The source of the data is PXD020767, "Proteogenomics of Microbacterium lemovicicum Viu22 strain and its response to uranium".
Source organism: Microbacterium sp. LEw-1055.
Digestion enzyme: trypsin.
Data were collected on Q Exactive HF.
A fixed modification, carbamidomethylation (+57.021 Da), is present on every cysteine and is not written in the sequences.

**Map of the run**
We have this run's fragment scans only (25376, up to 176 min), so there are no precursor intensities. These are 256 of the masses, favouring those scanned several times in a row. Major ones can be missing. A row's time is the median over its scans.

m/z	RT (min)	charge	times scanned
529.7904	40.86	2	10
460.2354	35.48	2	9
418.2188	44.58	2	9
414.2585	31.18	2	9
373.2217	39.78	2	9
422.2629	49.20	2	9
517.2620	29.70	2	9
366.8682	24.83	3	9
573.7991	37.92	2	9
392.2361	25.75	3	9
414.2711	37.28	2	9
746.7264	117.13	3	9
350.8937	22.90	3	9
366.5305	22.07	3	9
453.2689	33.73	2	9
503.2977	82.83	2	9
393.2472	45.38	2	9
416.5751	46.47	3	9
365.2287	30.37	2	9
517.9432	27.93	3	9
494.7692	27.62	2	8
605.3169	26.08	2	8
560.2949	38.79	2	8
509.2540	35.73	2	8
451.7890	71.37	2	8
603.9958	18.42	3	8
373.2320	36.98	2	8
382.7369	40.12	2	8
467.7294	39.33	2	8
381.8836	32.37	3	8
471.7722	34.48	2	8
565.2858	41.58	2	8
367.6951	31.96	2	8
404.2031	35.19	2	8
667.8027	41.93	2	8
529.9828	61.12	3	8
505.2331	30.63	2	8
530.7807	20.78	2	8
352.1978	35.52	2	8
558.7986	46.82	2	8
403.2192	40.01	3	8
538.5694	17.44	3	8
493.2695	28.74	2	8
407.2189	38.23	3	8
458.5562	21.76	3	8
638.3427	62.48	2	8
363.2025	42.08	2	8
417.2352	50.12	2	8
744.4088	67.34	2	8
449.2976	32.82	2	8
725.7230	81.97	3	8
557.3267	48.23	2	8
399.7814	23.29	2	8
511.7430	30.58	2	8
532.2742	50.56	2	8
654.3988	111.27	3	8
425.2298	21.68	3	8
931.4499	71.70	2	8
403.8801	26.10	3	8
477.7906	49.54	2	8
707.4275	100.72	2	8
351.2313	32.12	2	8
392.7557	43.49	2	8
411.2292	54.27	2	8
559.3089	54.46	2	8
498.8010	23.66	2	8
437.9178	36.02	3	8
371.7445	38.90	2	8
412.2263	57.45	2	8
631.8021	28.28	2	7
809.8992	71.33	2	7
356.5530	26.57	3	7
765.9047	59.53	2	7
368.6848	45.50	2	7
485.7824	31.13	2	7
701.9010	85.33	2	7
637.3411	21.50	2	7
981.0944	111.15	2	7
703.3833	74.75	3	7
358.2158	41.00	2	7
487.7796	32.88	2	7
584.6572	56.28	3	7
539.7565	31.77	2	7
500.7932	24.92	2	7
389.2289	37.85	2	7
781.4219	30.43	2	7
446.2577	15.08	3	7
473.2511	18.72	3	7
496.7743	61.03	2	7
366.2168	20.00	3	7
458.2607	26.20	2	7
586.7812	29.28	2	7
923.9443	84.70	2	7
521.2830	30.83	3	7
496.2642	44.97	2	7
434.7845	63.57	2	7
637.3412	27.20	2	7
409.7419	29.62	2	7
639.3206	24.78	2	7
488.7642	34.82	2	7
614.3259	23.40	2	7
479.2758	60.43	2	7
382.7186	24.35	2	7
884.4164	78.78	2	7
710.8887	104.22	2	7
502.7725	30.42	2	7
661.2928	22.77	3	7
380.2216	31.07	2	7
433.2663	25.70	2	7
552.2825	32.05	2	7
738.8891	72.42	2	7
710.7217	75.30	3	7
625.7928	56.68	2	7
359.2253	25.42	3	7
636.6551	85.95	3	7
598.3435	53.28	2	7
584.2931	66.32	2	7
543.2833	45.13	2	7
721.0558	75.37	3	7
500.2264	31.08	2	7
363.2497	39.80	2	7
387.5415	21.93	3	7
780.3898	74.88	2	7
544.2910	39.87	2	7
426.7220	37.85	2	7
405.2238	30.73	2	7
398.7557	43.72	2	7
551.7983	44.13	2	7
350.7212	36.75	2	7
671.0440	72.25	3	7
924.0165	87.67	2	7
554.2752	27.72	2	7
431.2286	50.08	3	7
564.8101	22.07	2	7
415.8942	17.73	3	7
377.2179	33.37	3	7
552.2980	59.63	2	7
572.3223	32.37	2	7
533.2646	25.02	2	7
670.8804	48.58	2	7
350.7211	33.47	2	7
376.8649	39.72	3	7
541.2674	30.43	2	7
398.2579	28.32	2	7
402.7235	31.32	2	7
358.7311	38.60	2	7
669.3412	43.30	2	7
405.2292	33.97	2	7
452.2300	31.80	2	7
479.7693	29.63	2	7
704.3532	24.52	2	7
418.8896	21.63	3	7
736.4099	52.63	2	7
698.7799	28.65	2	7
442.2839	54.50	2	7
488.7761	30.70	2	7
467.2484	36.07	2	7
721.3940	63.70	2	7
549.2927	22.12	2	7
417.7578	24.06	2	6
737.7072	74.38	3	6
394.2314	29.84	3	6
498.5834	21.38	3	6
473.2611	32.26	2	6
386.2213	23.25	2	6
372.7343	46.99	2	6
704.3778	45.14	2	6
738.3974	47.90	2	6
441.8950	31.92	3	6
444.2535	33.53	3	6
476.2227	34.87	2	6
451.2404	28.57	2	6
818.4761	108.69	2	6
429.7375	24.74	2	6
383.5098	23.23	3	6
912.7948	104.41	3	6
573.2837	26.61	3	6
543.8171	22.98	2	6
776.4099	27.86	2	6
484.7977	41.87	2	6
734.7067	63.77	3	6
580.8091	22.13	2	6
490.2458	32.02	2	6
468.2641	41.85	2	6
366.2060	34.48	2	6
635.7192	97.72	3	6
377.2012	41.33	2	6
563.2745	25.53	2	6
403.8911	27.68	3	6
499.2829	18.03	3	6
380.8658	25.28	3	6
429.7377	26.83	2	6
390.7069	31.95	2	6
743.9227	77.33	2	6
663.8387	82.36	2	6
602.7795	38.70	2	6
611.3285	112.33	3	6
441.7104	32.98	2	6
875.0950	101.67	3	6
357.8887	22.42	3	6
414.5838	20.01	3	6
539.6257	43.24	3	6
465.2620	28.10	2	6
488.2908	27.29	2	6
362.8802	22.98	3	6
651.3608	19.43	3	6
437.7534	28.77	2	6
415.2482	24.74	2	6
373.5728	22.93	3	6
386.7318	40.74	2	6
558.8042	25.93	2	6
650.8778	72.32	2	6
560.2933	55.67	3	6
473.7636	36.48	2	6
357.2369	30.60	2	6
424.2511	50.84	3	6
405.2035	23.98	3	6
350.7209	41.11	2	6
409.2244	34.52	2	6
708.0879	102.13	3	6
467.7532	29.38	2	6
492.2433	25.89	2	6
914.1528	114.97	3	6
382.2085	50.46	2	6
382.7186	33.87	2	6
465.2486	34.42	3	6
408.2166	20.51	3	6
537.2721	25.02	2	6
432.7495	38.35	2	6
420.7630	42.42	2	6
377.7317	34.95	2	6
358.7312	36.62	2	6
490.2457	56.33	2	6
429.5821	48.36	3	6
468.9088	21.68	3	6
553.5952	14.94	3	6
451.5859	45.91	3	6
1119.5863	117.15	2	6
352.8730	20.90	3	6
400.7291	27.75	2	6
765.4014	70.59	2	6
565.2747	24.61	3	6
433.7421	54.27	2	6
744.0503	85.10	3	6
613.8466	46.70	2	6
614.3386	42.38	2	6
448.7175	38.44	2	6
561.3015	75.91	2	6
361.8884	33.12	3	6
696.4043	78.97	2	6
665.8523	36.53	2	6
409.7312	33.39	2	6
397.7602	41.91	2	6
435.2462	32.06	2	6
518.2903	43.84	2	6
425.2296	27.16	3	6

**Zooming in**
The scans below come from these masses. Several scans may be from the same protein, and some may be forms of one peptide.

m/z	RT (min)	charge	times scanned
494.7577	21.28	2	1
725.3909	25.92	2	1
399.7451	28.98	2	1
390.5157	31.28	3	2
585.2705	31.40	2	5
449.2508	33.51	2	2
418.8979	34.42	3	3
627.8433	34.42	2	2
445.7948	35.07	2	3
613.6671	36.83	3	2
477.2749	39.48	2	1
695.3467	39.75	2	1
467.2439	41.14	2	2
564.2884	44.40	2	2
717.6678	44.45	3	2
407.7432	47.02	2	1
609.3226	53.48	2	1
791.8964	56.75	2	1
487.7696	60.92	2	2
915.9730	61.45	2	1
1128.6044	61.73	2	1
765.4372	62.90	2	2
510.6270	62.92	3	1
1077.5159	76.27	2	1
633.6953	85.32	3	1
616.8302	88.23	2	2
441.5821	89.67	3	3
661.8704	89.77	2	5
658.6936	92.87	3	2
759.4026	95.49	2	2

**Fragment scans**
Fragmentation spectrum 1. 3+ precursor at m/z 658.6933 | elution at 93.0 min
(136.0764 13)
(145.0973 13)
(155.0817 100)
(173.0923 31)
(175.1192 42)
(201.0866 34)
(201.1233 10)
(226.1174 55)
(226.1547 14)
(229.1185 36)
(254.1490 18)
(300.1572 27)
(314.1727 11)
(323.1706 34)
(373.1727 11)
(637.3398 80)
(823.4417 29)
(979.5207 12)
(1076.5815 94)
Assignment: ATAELLDALPGVSVPHLDR (0.90)
Fragment assignments:
145.0973  a2
155.0817  b2-H2O
173.0923  b2
175.1192  y1
201.0866  internal AE
201.1233  internal LD-CO
226.1174  b3-H2O
229.1185  internal LD
254.1490  internal PGV
300.1572  internal LDA
314.1727  internal AEL
373.1727  b4
637.3398  y5
823.4417  y7
979.5207  y9
1076.5815  y10

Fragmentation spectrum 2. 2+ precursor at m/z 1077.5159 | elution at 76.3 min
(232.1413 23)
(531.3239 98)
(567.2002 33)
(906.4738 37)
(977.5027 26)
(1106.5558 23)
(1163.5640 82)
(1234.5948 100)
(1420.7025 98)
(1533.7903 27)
Assignment: SDDTTTISVAGEAPYDVTVGR (0.90)
Fragment assignments:
232.1413  y2
531.3239  y5
906.4738  y8
977.5027  y9
1106.5558  y10
1163.5640  y11
1234.5948  y12
1420.7025  y14
1533.7903  y15

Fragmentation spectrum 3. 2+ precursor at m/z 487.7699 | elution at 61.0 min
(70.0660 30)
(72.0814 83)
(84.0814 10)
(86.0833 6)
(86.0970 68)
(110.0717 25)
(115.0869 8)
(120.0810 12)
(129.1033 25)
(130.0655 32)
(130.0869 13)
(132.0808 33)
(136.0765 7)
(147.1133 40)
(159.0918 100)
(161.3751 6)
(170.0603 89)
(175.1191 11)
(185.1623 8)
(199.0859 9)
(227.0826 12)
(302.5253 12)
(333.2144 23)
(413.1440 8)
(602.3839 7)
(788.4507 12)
Assignment: WGEGLVSVK (0.99)
Fragment assignments:
72.0814  imm. V
84.0814  imm. K-NH3
86.0970  imm. L/I
129.1033  y1-H2O
130.0869  y1-NH3
147.1133  y1
159.0918  imm. W
333.2144  y3
602.3839  y6
788.4507  y8

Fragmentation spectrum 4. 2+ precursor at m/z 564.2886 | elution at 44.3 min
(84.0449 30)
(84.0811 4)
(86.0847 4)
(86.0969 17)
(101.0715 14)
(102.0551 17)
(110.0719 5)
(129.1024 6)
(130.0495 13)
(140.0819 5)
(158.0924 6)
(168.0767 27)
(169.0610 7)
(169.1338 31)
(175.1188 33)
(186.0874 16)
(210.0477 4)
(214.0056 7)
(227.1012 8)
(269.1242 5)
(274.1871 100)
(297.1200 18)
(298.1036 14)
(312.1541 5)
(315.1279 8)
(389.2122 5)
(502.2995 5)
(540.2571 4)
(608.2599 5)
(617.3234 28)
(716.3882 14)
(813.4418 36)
Assignment: QGEPVDIDVR (0.99)
Fragment assignments:
84.0449  imm. E-H2O
86.0969  imm. L/I
101.0715  a1
102.0551  imm. E
158.0924  a2
168.0767  b2-H2O
169.0610  b2-NH3
175.1188  y1
186.0874  b2
227.1012  internal EP
274.1871  y2
297.1200  b3-H2O
298.1036  b3-NH3
312.1541  internal PVD
315.1279  b3
389.2122  y3
502.2995  y4
608.2599  b6-H2O
617.3234  y5
716.3882  y6
813.4418  y7

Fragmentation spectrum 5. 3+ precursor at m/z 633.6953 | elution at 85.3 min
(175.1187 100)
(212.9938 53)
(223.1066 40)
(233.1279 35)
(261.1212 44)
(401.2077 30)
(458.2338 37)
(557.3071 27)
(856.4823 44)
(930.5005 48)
Assignment: RTGLVVTELPYLVGPER (0.90)
Fragment assignments:
175.1187  y1
233.1279  internal PY-CO
261.1212  internal PY
401.2077  y3
458.2338  y4
557.3071  y5
856.4823  b8
930.5005  y8

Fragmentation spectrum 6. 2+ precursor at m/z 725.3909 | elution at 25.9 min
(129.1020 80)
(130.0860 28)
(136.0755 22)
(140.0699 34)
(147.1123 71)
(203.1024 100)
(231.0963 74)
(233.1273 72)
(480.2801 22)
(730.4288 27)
Assignment: TEPYKTHLAYVK (0.90)
Fragment assignments:
129.1020  y1-H2O
130.0860  y1-NH3
136.0755  imm. Y
147.1123  y1
203.1024  a2
231.0963  b2
480.2801  y4
730.4288  y6

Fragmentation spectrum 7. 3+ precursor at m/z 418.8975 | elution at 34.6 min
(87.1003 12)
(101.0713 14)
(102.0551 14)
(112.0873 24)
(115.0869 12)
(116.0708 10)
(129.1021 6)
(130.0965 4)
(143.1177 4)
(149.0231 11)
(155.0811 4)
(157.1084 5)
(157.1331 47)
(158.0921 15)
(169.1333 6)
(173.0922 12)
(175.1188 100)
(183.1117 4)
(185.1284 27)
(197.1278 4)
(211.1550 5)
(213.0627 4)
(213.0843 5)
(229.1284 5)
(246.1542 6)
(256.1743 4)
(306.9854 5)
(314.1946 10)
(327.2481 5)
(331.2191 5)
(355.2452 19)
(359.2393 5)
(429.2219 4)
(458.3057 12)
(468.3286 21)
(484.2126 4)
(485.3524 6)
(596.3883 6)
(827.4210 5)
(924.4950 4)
Assignment: LAEPDRDVLAR (0.99)
Fragment assignments:
102.0551  imm. E
112.0873  imm. R-NH3
157.1084  y1-H2O
157.1331  a2
158.0921  y1-NH3
175.1188  y1
185.1284  b2
213.0843  internal PD
229.1284  y2-NH3
246.1542  y2
359.2393  y3
458.3057  y4
484.2126  internal PDRD
924.4950  y8-NH3

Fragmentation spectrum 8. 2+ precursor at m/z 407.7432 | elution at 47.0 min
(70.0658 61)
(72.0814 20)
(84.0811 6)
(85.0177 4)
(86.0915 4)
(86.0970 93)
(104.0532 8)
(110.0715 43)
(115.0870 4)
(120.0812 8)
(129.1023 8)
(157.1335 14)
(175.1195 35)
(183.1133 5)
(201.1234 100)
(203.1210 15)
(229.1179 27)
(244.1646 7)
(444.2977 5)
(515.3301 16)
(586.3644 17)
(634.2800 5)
Assignment: DLAAGVIR (0.40); DLAAGVLR (0.40)
I/L variants: identical fragment masses.
Fragment assignments (best match):
72.0814  imm. V
86.0970  imm. L/I
175.1195  y1
201.1234  a2
229.1179  b2
444.2977  y4
515.3301  y5
586.3644  y6

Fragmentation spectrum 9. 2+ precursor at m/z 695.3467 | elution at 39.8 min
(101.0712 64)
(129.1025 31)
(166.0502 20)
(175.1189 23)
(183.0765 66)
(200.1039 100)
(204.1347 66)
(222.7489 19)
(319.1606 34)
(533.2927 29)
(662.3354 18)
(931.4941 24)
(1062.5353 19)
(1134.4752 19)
Assignment: AQQGETLETLDGK (0.99)
Fragment assignments:
101.0712  imm. Q
129.1025  y1-H2O
183.0765  b2-NH3
200.1039  b2
204.1347  y2
319.1606  y3
533.2927  y5
662.3354  y6
1062.5353  y10

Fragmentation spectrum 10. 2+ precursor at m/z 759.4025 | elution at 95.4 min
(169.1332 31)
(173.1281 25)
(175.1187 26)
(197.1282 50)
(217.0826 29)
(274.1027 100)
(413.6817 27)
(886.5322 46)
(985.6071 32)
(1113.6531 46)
Assignment: TDGMGAVTDVGILLR (0.90)
Fragment assignments:
175.1187  y1
217.0826  b2
274.1027  b3
886.5322  y8
985.6071  y9
1113.6531  y11

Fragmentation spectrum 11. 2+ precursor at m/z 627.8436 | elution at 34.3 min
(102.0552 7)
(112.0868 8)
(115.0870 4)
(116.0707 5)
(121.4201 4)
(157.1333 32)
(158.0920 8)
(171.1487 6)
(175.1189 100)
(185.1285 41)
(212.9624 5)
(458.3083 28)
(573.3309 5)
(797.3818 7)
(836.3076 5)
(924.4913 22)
Same neutral mass as scan 7, at another charge and at about the same time. Recurring here: scan 7's b2, y1 and y4.
Assignment: LAEPDRDVLAR (0.90)
Fragment assignments:
102.0552  imm. E
112.0868  imm. R-NH3
157.1333  a2
158.0920  y1-NH3
175.1189  y1
185.1285  b2
458.3083  y4
573.3309  y5
797.3818  b7
924.4913  y8-NH3

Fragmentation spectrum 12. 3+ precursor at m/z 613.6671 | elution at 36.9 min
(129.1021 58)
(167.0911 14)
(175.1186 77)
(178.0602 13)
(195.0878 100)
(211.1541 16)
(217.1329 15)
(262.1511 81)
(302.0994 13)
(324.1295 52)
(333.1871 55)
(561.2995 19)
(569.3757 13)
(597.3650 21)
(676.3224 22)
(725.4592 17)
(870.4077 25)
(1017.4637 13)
Assignment: RVVIEKPFGHDLDSAR (0.99)
Fragment assignments:
175.1186  y1
333.1871  y3
561.2995  y5
569.3757  a5
597.3650  b5
676.3224  y6
725.4592  b6
870.4077  y8
1017.4637  y9

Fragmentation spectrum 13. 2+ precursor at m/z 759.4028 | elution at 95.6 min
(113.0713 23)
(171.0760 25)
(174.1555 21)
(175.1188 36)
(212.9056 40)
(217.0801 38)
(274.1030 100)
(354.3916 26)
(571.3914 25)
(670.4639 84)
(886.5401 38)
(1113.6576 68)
Same precursor as scan 10 and at about the same time. Recurring here: scan 10's b2, b3, y1, y8 and y11.
Assignment: TDGMGAVTDVGILLR (0.99)
Fragment assignments:
175.1188  y1
217.0801  b2
274.1030  b3
571.3914  y5
670.4639  y6
886.5401  y8
1113.6576  y11

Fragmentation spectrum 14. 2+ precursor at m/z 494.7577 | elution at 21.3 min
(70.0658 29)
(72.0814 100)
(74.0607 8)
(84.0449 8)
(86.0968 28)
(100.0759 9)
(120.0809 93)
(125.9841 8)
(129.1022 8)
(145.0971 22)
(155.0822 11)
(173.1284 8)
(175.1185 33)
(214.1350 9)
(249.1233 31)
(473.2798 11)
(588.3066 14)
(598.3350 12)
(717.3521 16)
Assignment: ATVEDVAQR (0.90)
Fragment assignments:
72.0814  imm. V
74.0607  imm. T
84.0449  imm. E-H2O
145.0971  a2
155.0822  b2-H2O
175.1185  y1
473.2798  y4
588.3066  y5
717.3521  y6

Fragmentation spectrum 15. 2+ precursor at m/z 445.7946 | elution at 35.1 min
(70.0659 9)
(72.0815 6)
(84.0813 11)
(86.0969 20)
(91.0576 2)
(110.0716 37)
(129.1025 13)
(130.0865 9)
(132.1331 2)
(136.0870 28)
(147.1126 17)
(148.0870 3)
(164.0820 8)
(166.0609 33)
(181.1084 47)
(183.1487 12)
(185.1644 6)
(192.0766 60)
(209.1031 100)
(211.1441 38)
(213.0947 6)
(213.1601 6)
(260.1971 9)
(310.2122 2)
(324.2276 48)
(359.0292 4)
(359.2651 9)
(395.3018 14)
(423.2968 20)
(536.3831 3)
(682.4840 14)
Assignment: AHPLLVIK (0.98)
Fragment assignments:
70.0659  imm. P
72.0815  imm. V
84.0813  imm. K-NH3
86.0969  imm. L/I
110.0716  imm. H
129.1025  y1-H2O
130.0865  y1-NH3
147.1126  y1
181.1084  a2
183.1487  internal PL-CO
185.1644  internal LV-CO
209.1031  b2
211.1441  internal PL
213.1601  internal LV
260.1971  y2
324.2276  internal PLL
359.2651  y3
423.2968  internal PLLV
536.3831  internal PLLVI
682.4840  y6

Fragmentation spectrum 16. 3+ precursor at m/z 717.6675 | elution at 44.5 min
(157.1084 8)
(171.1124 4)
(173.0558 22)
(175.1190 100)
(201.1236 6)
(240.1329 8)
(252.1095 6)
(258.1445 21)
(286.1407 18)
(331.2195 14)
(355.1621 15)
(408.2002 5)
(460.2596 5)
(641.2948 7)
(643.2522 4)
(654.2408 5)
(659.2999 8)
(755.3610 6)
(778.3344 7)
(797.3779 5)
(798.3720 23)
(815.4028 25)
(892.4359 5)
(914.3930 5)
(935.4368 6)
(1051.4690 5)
Assignment: DGLSADEHNFLHPEEERR (0.90)
Fragment assignments:
157.1084  y1-H2O
171.1124  internal GL
173.0558  b2
175.1190  y1
201.1236  internal LS
252.1095  internal HN
258.1445  a3
286.1407  b3
331.2195  y2
355.1621  b4-H2O
408.2002  y6^2+
460.2596  y3
797.3779  y6-H2O
798.3720  y6-NH3
815.4028  y6
935.4368  y7-NH3

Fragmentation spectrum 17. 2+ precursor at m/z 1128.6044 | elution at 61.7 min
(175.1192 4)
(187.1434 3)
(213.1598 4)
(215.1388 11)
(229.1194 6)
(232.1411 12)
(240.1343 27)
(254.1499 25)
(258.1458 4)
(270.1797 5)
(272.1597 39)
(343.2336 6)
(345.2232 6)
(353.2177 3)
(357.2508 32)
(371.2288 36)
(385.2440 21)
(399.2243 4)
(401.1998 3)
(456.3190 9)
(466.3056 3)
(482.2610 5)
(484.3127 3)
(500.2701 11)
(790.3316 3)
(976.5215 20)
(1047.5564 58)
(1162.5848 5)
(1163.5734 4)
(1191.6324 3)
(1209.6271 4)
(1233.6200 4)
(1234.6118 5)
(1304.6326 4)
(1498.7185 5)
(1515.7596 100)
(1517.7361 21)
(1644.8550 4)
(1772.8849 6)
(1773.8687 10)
Assignment: ITGLVEKPNAADAPSNYAVIGR (0.99)
Fragment assignments:
175.1192  y1
187.1434  a2
213.1598  internal LV
215.1388  b2
229.1194  internal VE
232.1411  y2
240.1343  internal EK-H2O
254.1499  b3-H2O
258.1458  internal EK
270.1797  internal GLV
272.1597  b3
345.2232  y3
357.2508  a4
371.2288  internal TGLV
385.2440  b4
399.2243  internal GLVE
456.3190  a5
466.3056  b5-H2O
484.3127  b5
976.5215  y9
1047.5564  y10
1162.5848  y11
1191.6324  b12-H2O
1233.6200  y12
1498.7185  y15-NH3
1515.7596  y15
1772.8849  y17

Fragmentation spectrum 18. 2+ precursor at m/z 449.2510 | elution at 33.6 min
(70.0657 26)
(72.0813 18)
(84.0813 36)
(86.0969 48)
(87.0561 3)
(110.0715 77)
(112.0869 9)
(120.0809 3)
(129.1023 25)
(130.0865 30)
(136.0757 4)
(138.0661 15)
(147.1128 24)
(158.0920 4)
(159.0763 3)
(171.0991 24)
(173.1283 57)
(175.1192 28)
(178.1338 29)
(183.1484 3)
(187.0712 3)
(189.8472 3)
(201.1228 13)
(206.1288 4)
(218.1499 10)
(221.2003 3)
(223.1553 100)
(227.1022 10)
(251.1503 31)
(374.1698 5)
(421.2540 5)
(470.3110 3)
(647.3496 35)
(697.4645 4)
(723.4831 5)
Assignment: HIPEFVR (0.80)
Fragment assignments:
70.0657  imm. P
72.0813  imm. V
86.0969  imm. L/I
110.0715  imm. H
112.0869  imm. R-NH3
120.0809  imm. F
158.0920  y1-NH3
175.1192  y1
223.1553  a2
227.1022  internal PE
251.1503  b2
374.1698  internal PEF
421.2540  y3
647.3496  y5

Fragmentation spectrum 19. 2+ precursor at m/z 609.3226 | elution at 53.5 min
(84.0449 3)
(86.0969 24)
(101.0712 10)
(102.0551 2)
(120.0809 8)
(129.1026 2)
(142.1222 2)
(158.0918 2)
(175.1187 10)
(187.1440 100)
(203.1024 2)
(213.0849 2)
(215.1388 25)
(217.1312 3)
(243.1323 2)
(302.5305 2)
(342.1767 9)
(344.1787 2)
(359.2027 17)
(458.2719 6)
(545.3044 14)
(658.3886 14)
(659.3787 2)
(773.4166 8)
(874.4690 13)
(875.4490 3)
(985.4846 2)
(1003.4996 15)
Assignment: TLETDLSVPSR (0.99)
Fragment assignments:
84.0449  imm. E-H2O
86.0969  imm. L/I
102.0551  imm. E
158.0918  y1-NH3
175.1187  y1
187.1440  a2
215.1388  b2
243.1323  internal LE
342.1767  y3-NH3
344.1787  b3
359.2027  y3
458.2719  y4
545.3044  y5
658.3886  y6
773.4166  y7
874.4690  y8
985.4846  y9-H2O
1003.4996  y9

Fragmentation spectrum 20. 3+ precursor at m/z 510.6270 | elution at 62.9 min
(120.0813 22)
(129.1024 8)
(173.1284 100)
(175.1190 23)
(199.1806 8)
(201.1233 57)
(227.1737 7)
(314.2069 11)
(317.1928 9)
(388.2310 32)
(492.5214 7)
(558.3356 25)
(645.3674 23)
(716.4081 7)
Assignment: TVLIAGATSASGLAAAR (0.99)
Fragment assignments:
173.1284  a2
175.1190  y1
199.1806  internal LI-CO
201.1233  b2
227.1737  internal LI
314.2069  b3
317.1928  y3
388.2310  y4
558.3356  y6
645.3674  y7
716.4081  y8

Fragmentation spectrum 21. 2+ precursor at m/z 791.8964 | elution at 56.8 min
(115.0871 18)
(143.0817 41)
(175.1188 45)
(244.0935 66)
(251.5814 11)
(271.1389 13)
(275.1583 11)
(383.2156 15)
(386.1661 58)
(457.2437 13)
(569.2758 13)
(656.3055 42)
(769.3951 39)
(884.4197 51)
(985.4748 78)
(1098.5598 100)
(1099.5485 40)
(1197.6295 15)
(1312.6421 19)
Assignment: AAQDVLTDISGEAHR (0.99)
Fragment assignments:
115.0871  a2
143.0817  b2
175.1188  y1
244.0935  internal QD
271.1389  b3
383.2156  y3
386.1661  b4
569.2758  y5
656.3055  y6
769.3951  y7
884.4197  y8
985.4748  y9
1098.5598  y10
1197.6295  y11
1312.6421  y12

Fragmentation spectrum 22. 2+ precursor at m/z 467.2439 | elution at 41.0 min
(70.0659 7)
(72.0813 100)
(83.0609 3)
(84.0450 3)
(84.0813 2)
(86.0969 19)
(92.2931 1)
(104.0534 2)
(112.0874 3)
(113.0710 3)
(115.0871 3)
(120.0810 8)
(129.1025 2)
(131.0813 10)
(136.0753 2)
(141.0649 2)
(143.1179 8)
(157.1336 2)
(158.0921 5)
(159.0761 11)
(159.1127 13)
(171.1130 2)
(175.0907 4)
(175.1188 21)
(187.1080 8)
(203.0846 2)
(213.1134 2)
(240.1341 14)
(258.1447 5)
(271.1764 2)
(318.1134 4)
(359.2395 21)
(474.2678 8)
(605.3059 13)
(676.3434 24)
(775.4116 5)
Assignment: ASVAMDALR (0.99)
Fragment assignments:
72.0813  imm. V
86.0969  imm. L/I
104.0534  imm. M
112.0874  imm. R-NH3
131.0813  a2
141.0649  b2-H2O
143.1179  internal VA-CO
158.0921  y1-NH3
159.0761  b2
159.1127  internal SV-CO
171.1130  internal VA
175.0907  internal AM-CO
175.1188  y1
187.1080  internal SV
203.0846  internal AM
240.1341  b3-H2O
258.1447  b3
271.1764  y2-NH3
318.1134  internal AMD
359.2395  y3
474.2678  y4
605.3059  y5
676.3434  y6
775.4116  y7

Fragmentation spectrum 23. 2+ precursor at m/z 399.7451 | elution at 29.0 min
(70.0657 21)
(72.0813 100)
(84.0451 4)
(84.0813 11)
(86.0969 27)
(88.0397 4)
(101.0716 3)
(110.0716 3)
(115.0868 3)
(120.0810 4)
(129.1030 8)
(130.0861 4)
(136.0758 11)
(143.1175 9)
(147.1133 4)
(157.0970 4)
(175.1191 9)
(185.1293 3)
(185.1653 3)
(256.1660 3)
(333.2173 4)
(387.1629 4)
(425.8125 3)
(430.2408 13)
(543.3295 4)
Assignment: VGVLGPTR (0.95)
Fragment assignments:
70.0657  imm. P
72.0813  imm. V
86.0969  imm. L/I
129.1030  a2
157.0970  b2
175.1191  y1
256.1660  b3
430.2408  y4
543.3295  y5

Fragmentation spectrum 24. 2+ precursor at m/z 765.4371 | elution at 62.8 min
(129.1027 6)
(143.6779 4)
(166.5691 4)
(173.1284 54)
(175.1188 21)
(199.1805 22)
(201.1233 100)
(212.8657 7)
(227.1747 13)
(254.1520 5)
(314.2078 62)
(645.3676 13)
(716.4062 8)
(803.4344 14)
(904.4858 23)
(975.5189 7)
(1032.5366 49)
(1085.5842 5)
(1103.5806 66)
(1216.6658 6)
Same neutral mass as scan 20, at another charge and at about the same time. The peaks in common include that scan's b2, b3, y1, y7 and y8.
Assignment: TVLIAGATSASGLAAAR (0.99)
Fragment assignments:
173.1284  a2
175.1188  y1
199.1805  internal LI-CO
201.1233  b2
227.1747  internal LI
314.2078  b3
645.3676  y7
716.4062  y8
803.4344  y9
904.4858  y10
975.5189  y11
1032.5366  y12
1103.5806  y13
1216.6658  y14

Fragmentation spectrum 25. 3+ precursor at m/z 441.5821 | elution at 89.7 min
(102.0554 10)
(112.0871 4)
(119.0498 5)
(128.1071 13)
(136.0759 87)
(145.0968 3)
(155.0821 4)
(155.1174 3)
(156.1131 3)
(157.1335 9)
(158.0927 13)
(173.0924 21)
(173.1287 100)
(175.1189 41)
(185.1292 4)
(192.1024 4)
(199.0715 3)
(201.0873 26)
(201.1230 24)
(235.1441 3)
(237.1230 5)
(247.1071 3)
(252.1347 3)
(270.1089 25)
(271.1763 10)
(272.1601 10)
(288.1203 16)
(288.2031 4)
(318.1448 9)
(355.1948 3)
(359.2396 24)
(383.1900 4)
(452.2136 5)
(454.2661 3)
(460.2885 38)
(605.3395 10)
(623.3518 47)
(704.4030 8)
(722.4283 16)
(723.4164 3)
Assignment: SIAESIVYTALR (0.99)
Fragment assignments:
102.0554  imm. E
112.0871  imm. R-NH3
136.0759  imm. Y
145.0968  internal TA-CO
155.0821  internal TA-H2O
157.1335  internal IA-CO
158.0927  y1-NH3
173.0924  internal TA
173.1287  a2
175.1189  y1
185.1292  internal IA
201.0873  internal AE
201.1230  b2
270.1089  internal AES-H2O
271.1763  y2-NH3
272.1601  b3
288.1203  internal AES
288.2031  y2
359.2396  y3
383.1900  b4-H2O
460.2885  y4
605.3395  y5-H2O
623.3518  y5
704.4030  y6-H2O

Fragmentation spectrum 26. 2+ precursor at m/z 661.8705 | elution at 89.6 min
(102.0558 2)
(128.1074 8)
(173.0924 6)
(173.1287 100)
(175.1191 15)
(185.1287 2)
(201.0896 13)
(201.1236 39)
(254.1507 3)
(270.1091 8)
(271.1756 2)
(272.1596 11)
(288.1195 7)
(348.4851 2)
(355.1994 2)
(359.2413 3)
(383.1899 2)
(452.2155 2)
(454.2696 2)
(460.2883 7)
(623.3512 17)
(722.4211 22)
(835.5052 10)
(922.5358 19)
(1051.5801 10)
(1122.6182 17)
Same neutral mass as scan 25, in a different charge state and at about the same time. Recurring here: scan 25's b2, b3, y1, y3, y4 and y5.
Assignment: SIAESIVYTALR (0.99)
Fragment assignments:
102.0558  imm. E
173.0924  internal TA
173.1287  a2
175.1191  y1
185.1287  internal IA
201.1236  b2
254.1507  b3-H2O
270.1091  internal AES-H2O
271.1756  y2-NH3
272.1596  b3
288.1195  internal AES
359.2413  y3
383.1899  b4-H2O
460.2883  y4
623.3512  y5
722.4211  y6
835.5052  y7
922.5358  y8
1051.5801  y9
1122.6182  y10

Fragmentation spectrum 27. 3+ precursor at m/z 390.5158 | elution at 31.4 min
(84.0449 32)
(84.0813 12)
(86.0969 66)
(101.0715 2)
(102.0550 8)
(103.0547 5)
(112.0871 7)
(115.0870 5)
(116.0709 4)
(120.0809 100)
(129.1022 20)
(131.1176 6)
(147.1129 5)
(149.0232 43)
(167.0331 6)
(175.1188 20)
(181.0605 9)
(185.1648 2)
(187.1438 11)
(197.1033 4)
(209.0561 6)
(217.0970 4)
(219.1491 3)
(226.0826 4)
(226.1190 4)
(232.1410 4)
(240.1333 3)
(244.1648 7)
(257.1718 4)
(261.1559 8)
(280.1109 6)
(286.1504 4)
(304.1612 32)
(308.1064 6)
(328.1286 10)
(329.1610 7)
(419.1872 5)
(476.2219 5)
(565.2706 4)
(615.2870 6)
Assignment: ENFFGRDER (0.90)
Fragment assignments:
84.0449  imm. E-H2O
102.0550  a1
112.0871  imm. R-NH3
120.0809  imm. F
175.1188  y1
226.0826  b2-H2O
286.1504  y2-H2O
304.1612  y2
419.1872  y3
476.2219  internal FGRD
615.2870  y5-NH3

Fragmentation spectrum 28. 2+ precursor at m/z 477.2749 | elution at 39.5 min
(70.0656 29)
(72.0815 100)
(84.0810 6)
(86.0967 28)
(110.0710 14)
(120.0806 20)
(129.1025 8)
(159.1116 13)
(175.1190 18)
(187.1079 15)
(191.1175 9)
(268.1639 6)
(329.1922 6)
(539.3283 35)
Assignment: VSVEPLGPR (0.99)
Fragment assignments:
70.0656  imm. P
72.0815  imm. V
86.0967  imm. L/I
159.1116  a2
175.1190  y1
187.1079  b2
268.1639  b3-H2O
329.1922  y3
539.3283  y5

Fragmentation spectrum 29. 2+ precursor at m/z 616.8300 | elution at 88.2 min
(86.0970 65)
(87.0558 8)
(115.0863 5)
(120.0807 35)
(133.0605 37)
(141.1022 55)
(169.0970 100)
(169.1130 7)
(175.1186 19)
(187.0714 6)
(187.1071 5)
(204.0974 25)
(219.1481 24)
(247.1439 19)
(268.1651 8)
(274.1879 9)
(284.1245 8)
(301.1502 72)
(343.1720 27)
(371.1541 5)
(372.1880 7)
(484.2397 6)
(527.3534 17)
Assignment: FVIDTATLAPAN (0.90)
Fragment assignments:
86.0970  imm. L/I
87.0558  imm. N
120.0807  imm. F
133.0605  y1
141.1022  internal AP-CO
169.0970  internal AP
187.0714  y2-NH3
204.0974  y2
219.1481  a2
247.1439  b2
284.1245  y3-NH3
301.1502  y3
372.1880  y4

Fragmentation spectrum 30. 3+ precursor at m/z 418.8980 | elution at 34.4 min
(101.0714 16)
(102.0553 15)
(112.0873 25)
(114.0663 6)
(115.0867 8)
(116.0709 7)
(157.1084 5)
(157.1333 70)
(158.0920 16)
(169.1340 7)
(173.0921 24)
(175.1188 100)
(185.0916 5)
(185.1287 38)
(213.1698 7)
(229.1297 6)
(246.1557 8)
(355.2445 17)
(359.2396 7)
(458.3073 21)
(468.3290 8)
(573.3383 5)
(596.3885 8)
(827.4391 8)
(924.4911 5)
The same neutral mass as scan 11, in a different charge state and at about the same time. Shared peaks include that scan's b2, y1, y4 and y5.
Assignment: LAEPDRDVLAR (0.99)
Fragment assignments:
102.0553  imm. E
112.0873  imm. R-NH3
157.1084  y1-H2O
157.1333  a2
158.0920  y1-NH3
175.1188  y1
185.1287  b2
229.1297  y2-NH3
246.1557  y2
359.2396  y3
458.3073  y4
573.3383  y5
827.4391  y7-NH3
924.4911  y8-NH3

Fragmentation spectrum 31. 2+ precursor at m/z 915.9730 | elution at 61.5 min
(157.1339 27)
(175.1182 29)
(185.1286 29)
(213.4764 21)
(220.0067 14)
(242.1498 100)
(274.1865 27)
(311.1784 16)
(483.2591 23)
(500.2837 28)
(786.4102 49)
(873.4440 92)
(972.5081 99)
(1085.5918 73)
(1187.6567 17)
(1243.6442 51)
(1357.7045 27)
Assignment: ALGMTNGTIVSGQTPEVR (0.99)
Fragment assignments:
157.1339  a2
175.1182  y1
185.1286  b2
242.1498  b3
274.1865  y2
483.2591  y4-NH3
500.2837  y4
786.4102  y7
873.4440  y8
972.5081  y9
1085.5918  y10
1357.7045  y13

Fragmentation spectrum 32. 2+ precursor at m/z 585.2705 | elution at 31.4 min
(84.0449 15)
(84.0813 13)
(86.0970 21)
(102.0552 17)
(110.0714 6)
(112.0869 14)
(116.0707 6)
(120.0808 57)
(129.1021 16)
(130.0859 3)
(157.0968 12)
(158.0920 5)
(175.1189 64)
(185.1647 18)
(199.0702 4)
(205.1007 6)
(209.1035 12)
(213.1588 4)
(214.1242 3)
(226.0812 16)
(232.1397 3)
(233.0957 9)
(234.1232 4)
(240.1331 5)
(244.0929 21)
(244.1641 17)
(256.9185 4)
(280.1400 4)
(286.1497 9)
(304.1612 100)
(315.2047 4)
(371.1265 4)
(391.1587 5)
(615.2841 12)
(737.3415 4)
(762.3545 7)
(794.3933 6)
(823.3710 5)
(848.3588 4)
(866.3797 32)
Assignment: ENFFGRDER (0.98)
Fragment assignments:
84.0449  imm. E-H2O
102.0552  a1
112.0869  imm. R-NH3
120.0808  imm. F
158.0920  y1-NH3
175.1189  y1
226.0812  b2-H2O
244.0929  b2
286.1497  y2-H2O
304.1612  y2
391.1587  b3
615.2841  y5-NH3
762.3545  y6-NH3
866.3797  b7

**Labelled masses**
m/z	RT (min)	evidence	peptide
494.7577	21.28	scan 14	ATVEDVAQR
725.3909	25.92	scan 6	TEPYKTHLAYVK
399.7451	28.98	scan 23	VGVLGPTR
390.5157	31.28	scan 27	ENFFGRDER
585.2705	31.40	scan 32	ENFFGRDER
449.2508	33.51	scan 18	HIPEFVR (uncertain)
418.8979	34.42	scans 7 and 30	LAEPDRDVLAR
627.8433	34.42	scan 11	LAEPDRDVLAR
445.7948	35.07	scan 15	AHPLLVIK
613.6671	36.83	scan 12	RVVIEKPFGHDLDSAR
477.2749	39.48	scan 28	VSVEPLGPR
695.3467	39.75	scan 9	AQQGETLETLDGK
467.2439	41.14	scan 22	ASVAMDALR
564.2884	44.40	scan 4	QGEPVDIDVR
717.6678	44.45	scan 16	DGLSADEHNFLHPEEERR
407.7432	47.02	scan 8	DLAAGVIR (I or L uncertain)
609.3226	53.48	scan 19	TLETDLSVPSR
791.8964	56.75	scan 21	AAQDVLTDISGEAHR
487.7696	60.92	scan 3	WGEGLVSVK
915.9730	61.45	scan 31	ALGMTNGTIVSGQTPEVR
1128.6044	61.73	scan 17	ITGLVEKPNAADAPSNYAVIGR
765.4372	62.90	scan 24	TVLIAGATSASGLAAAR
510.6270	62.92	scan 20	TVLIAGATSASGLAAAR
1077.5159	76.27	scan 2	SDDTTTISVAGEAPYDVTVGR
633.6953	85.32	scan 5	RTGLVVTELPYLVGPER
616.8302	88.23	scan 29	FVIDTATLAPAN
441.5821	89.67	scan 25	SIAESIVYTALR
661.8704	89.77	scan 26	SIAESIVYTALR
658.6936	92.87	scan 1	ATAELLDALPGVSVPHLDR
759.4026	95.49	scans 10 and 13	TDGMGAVTDVGILLR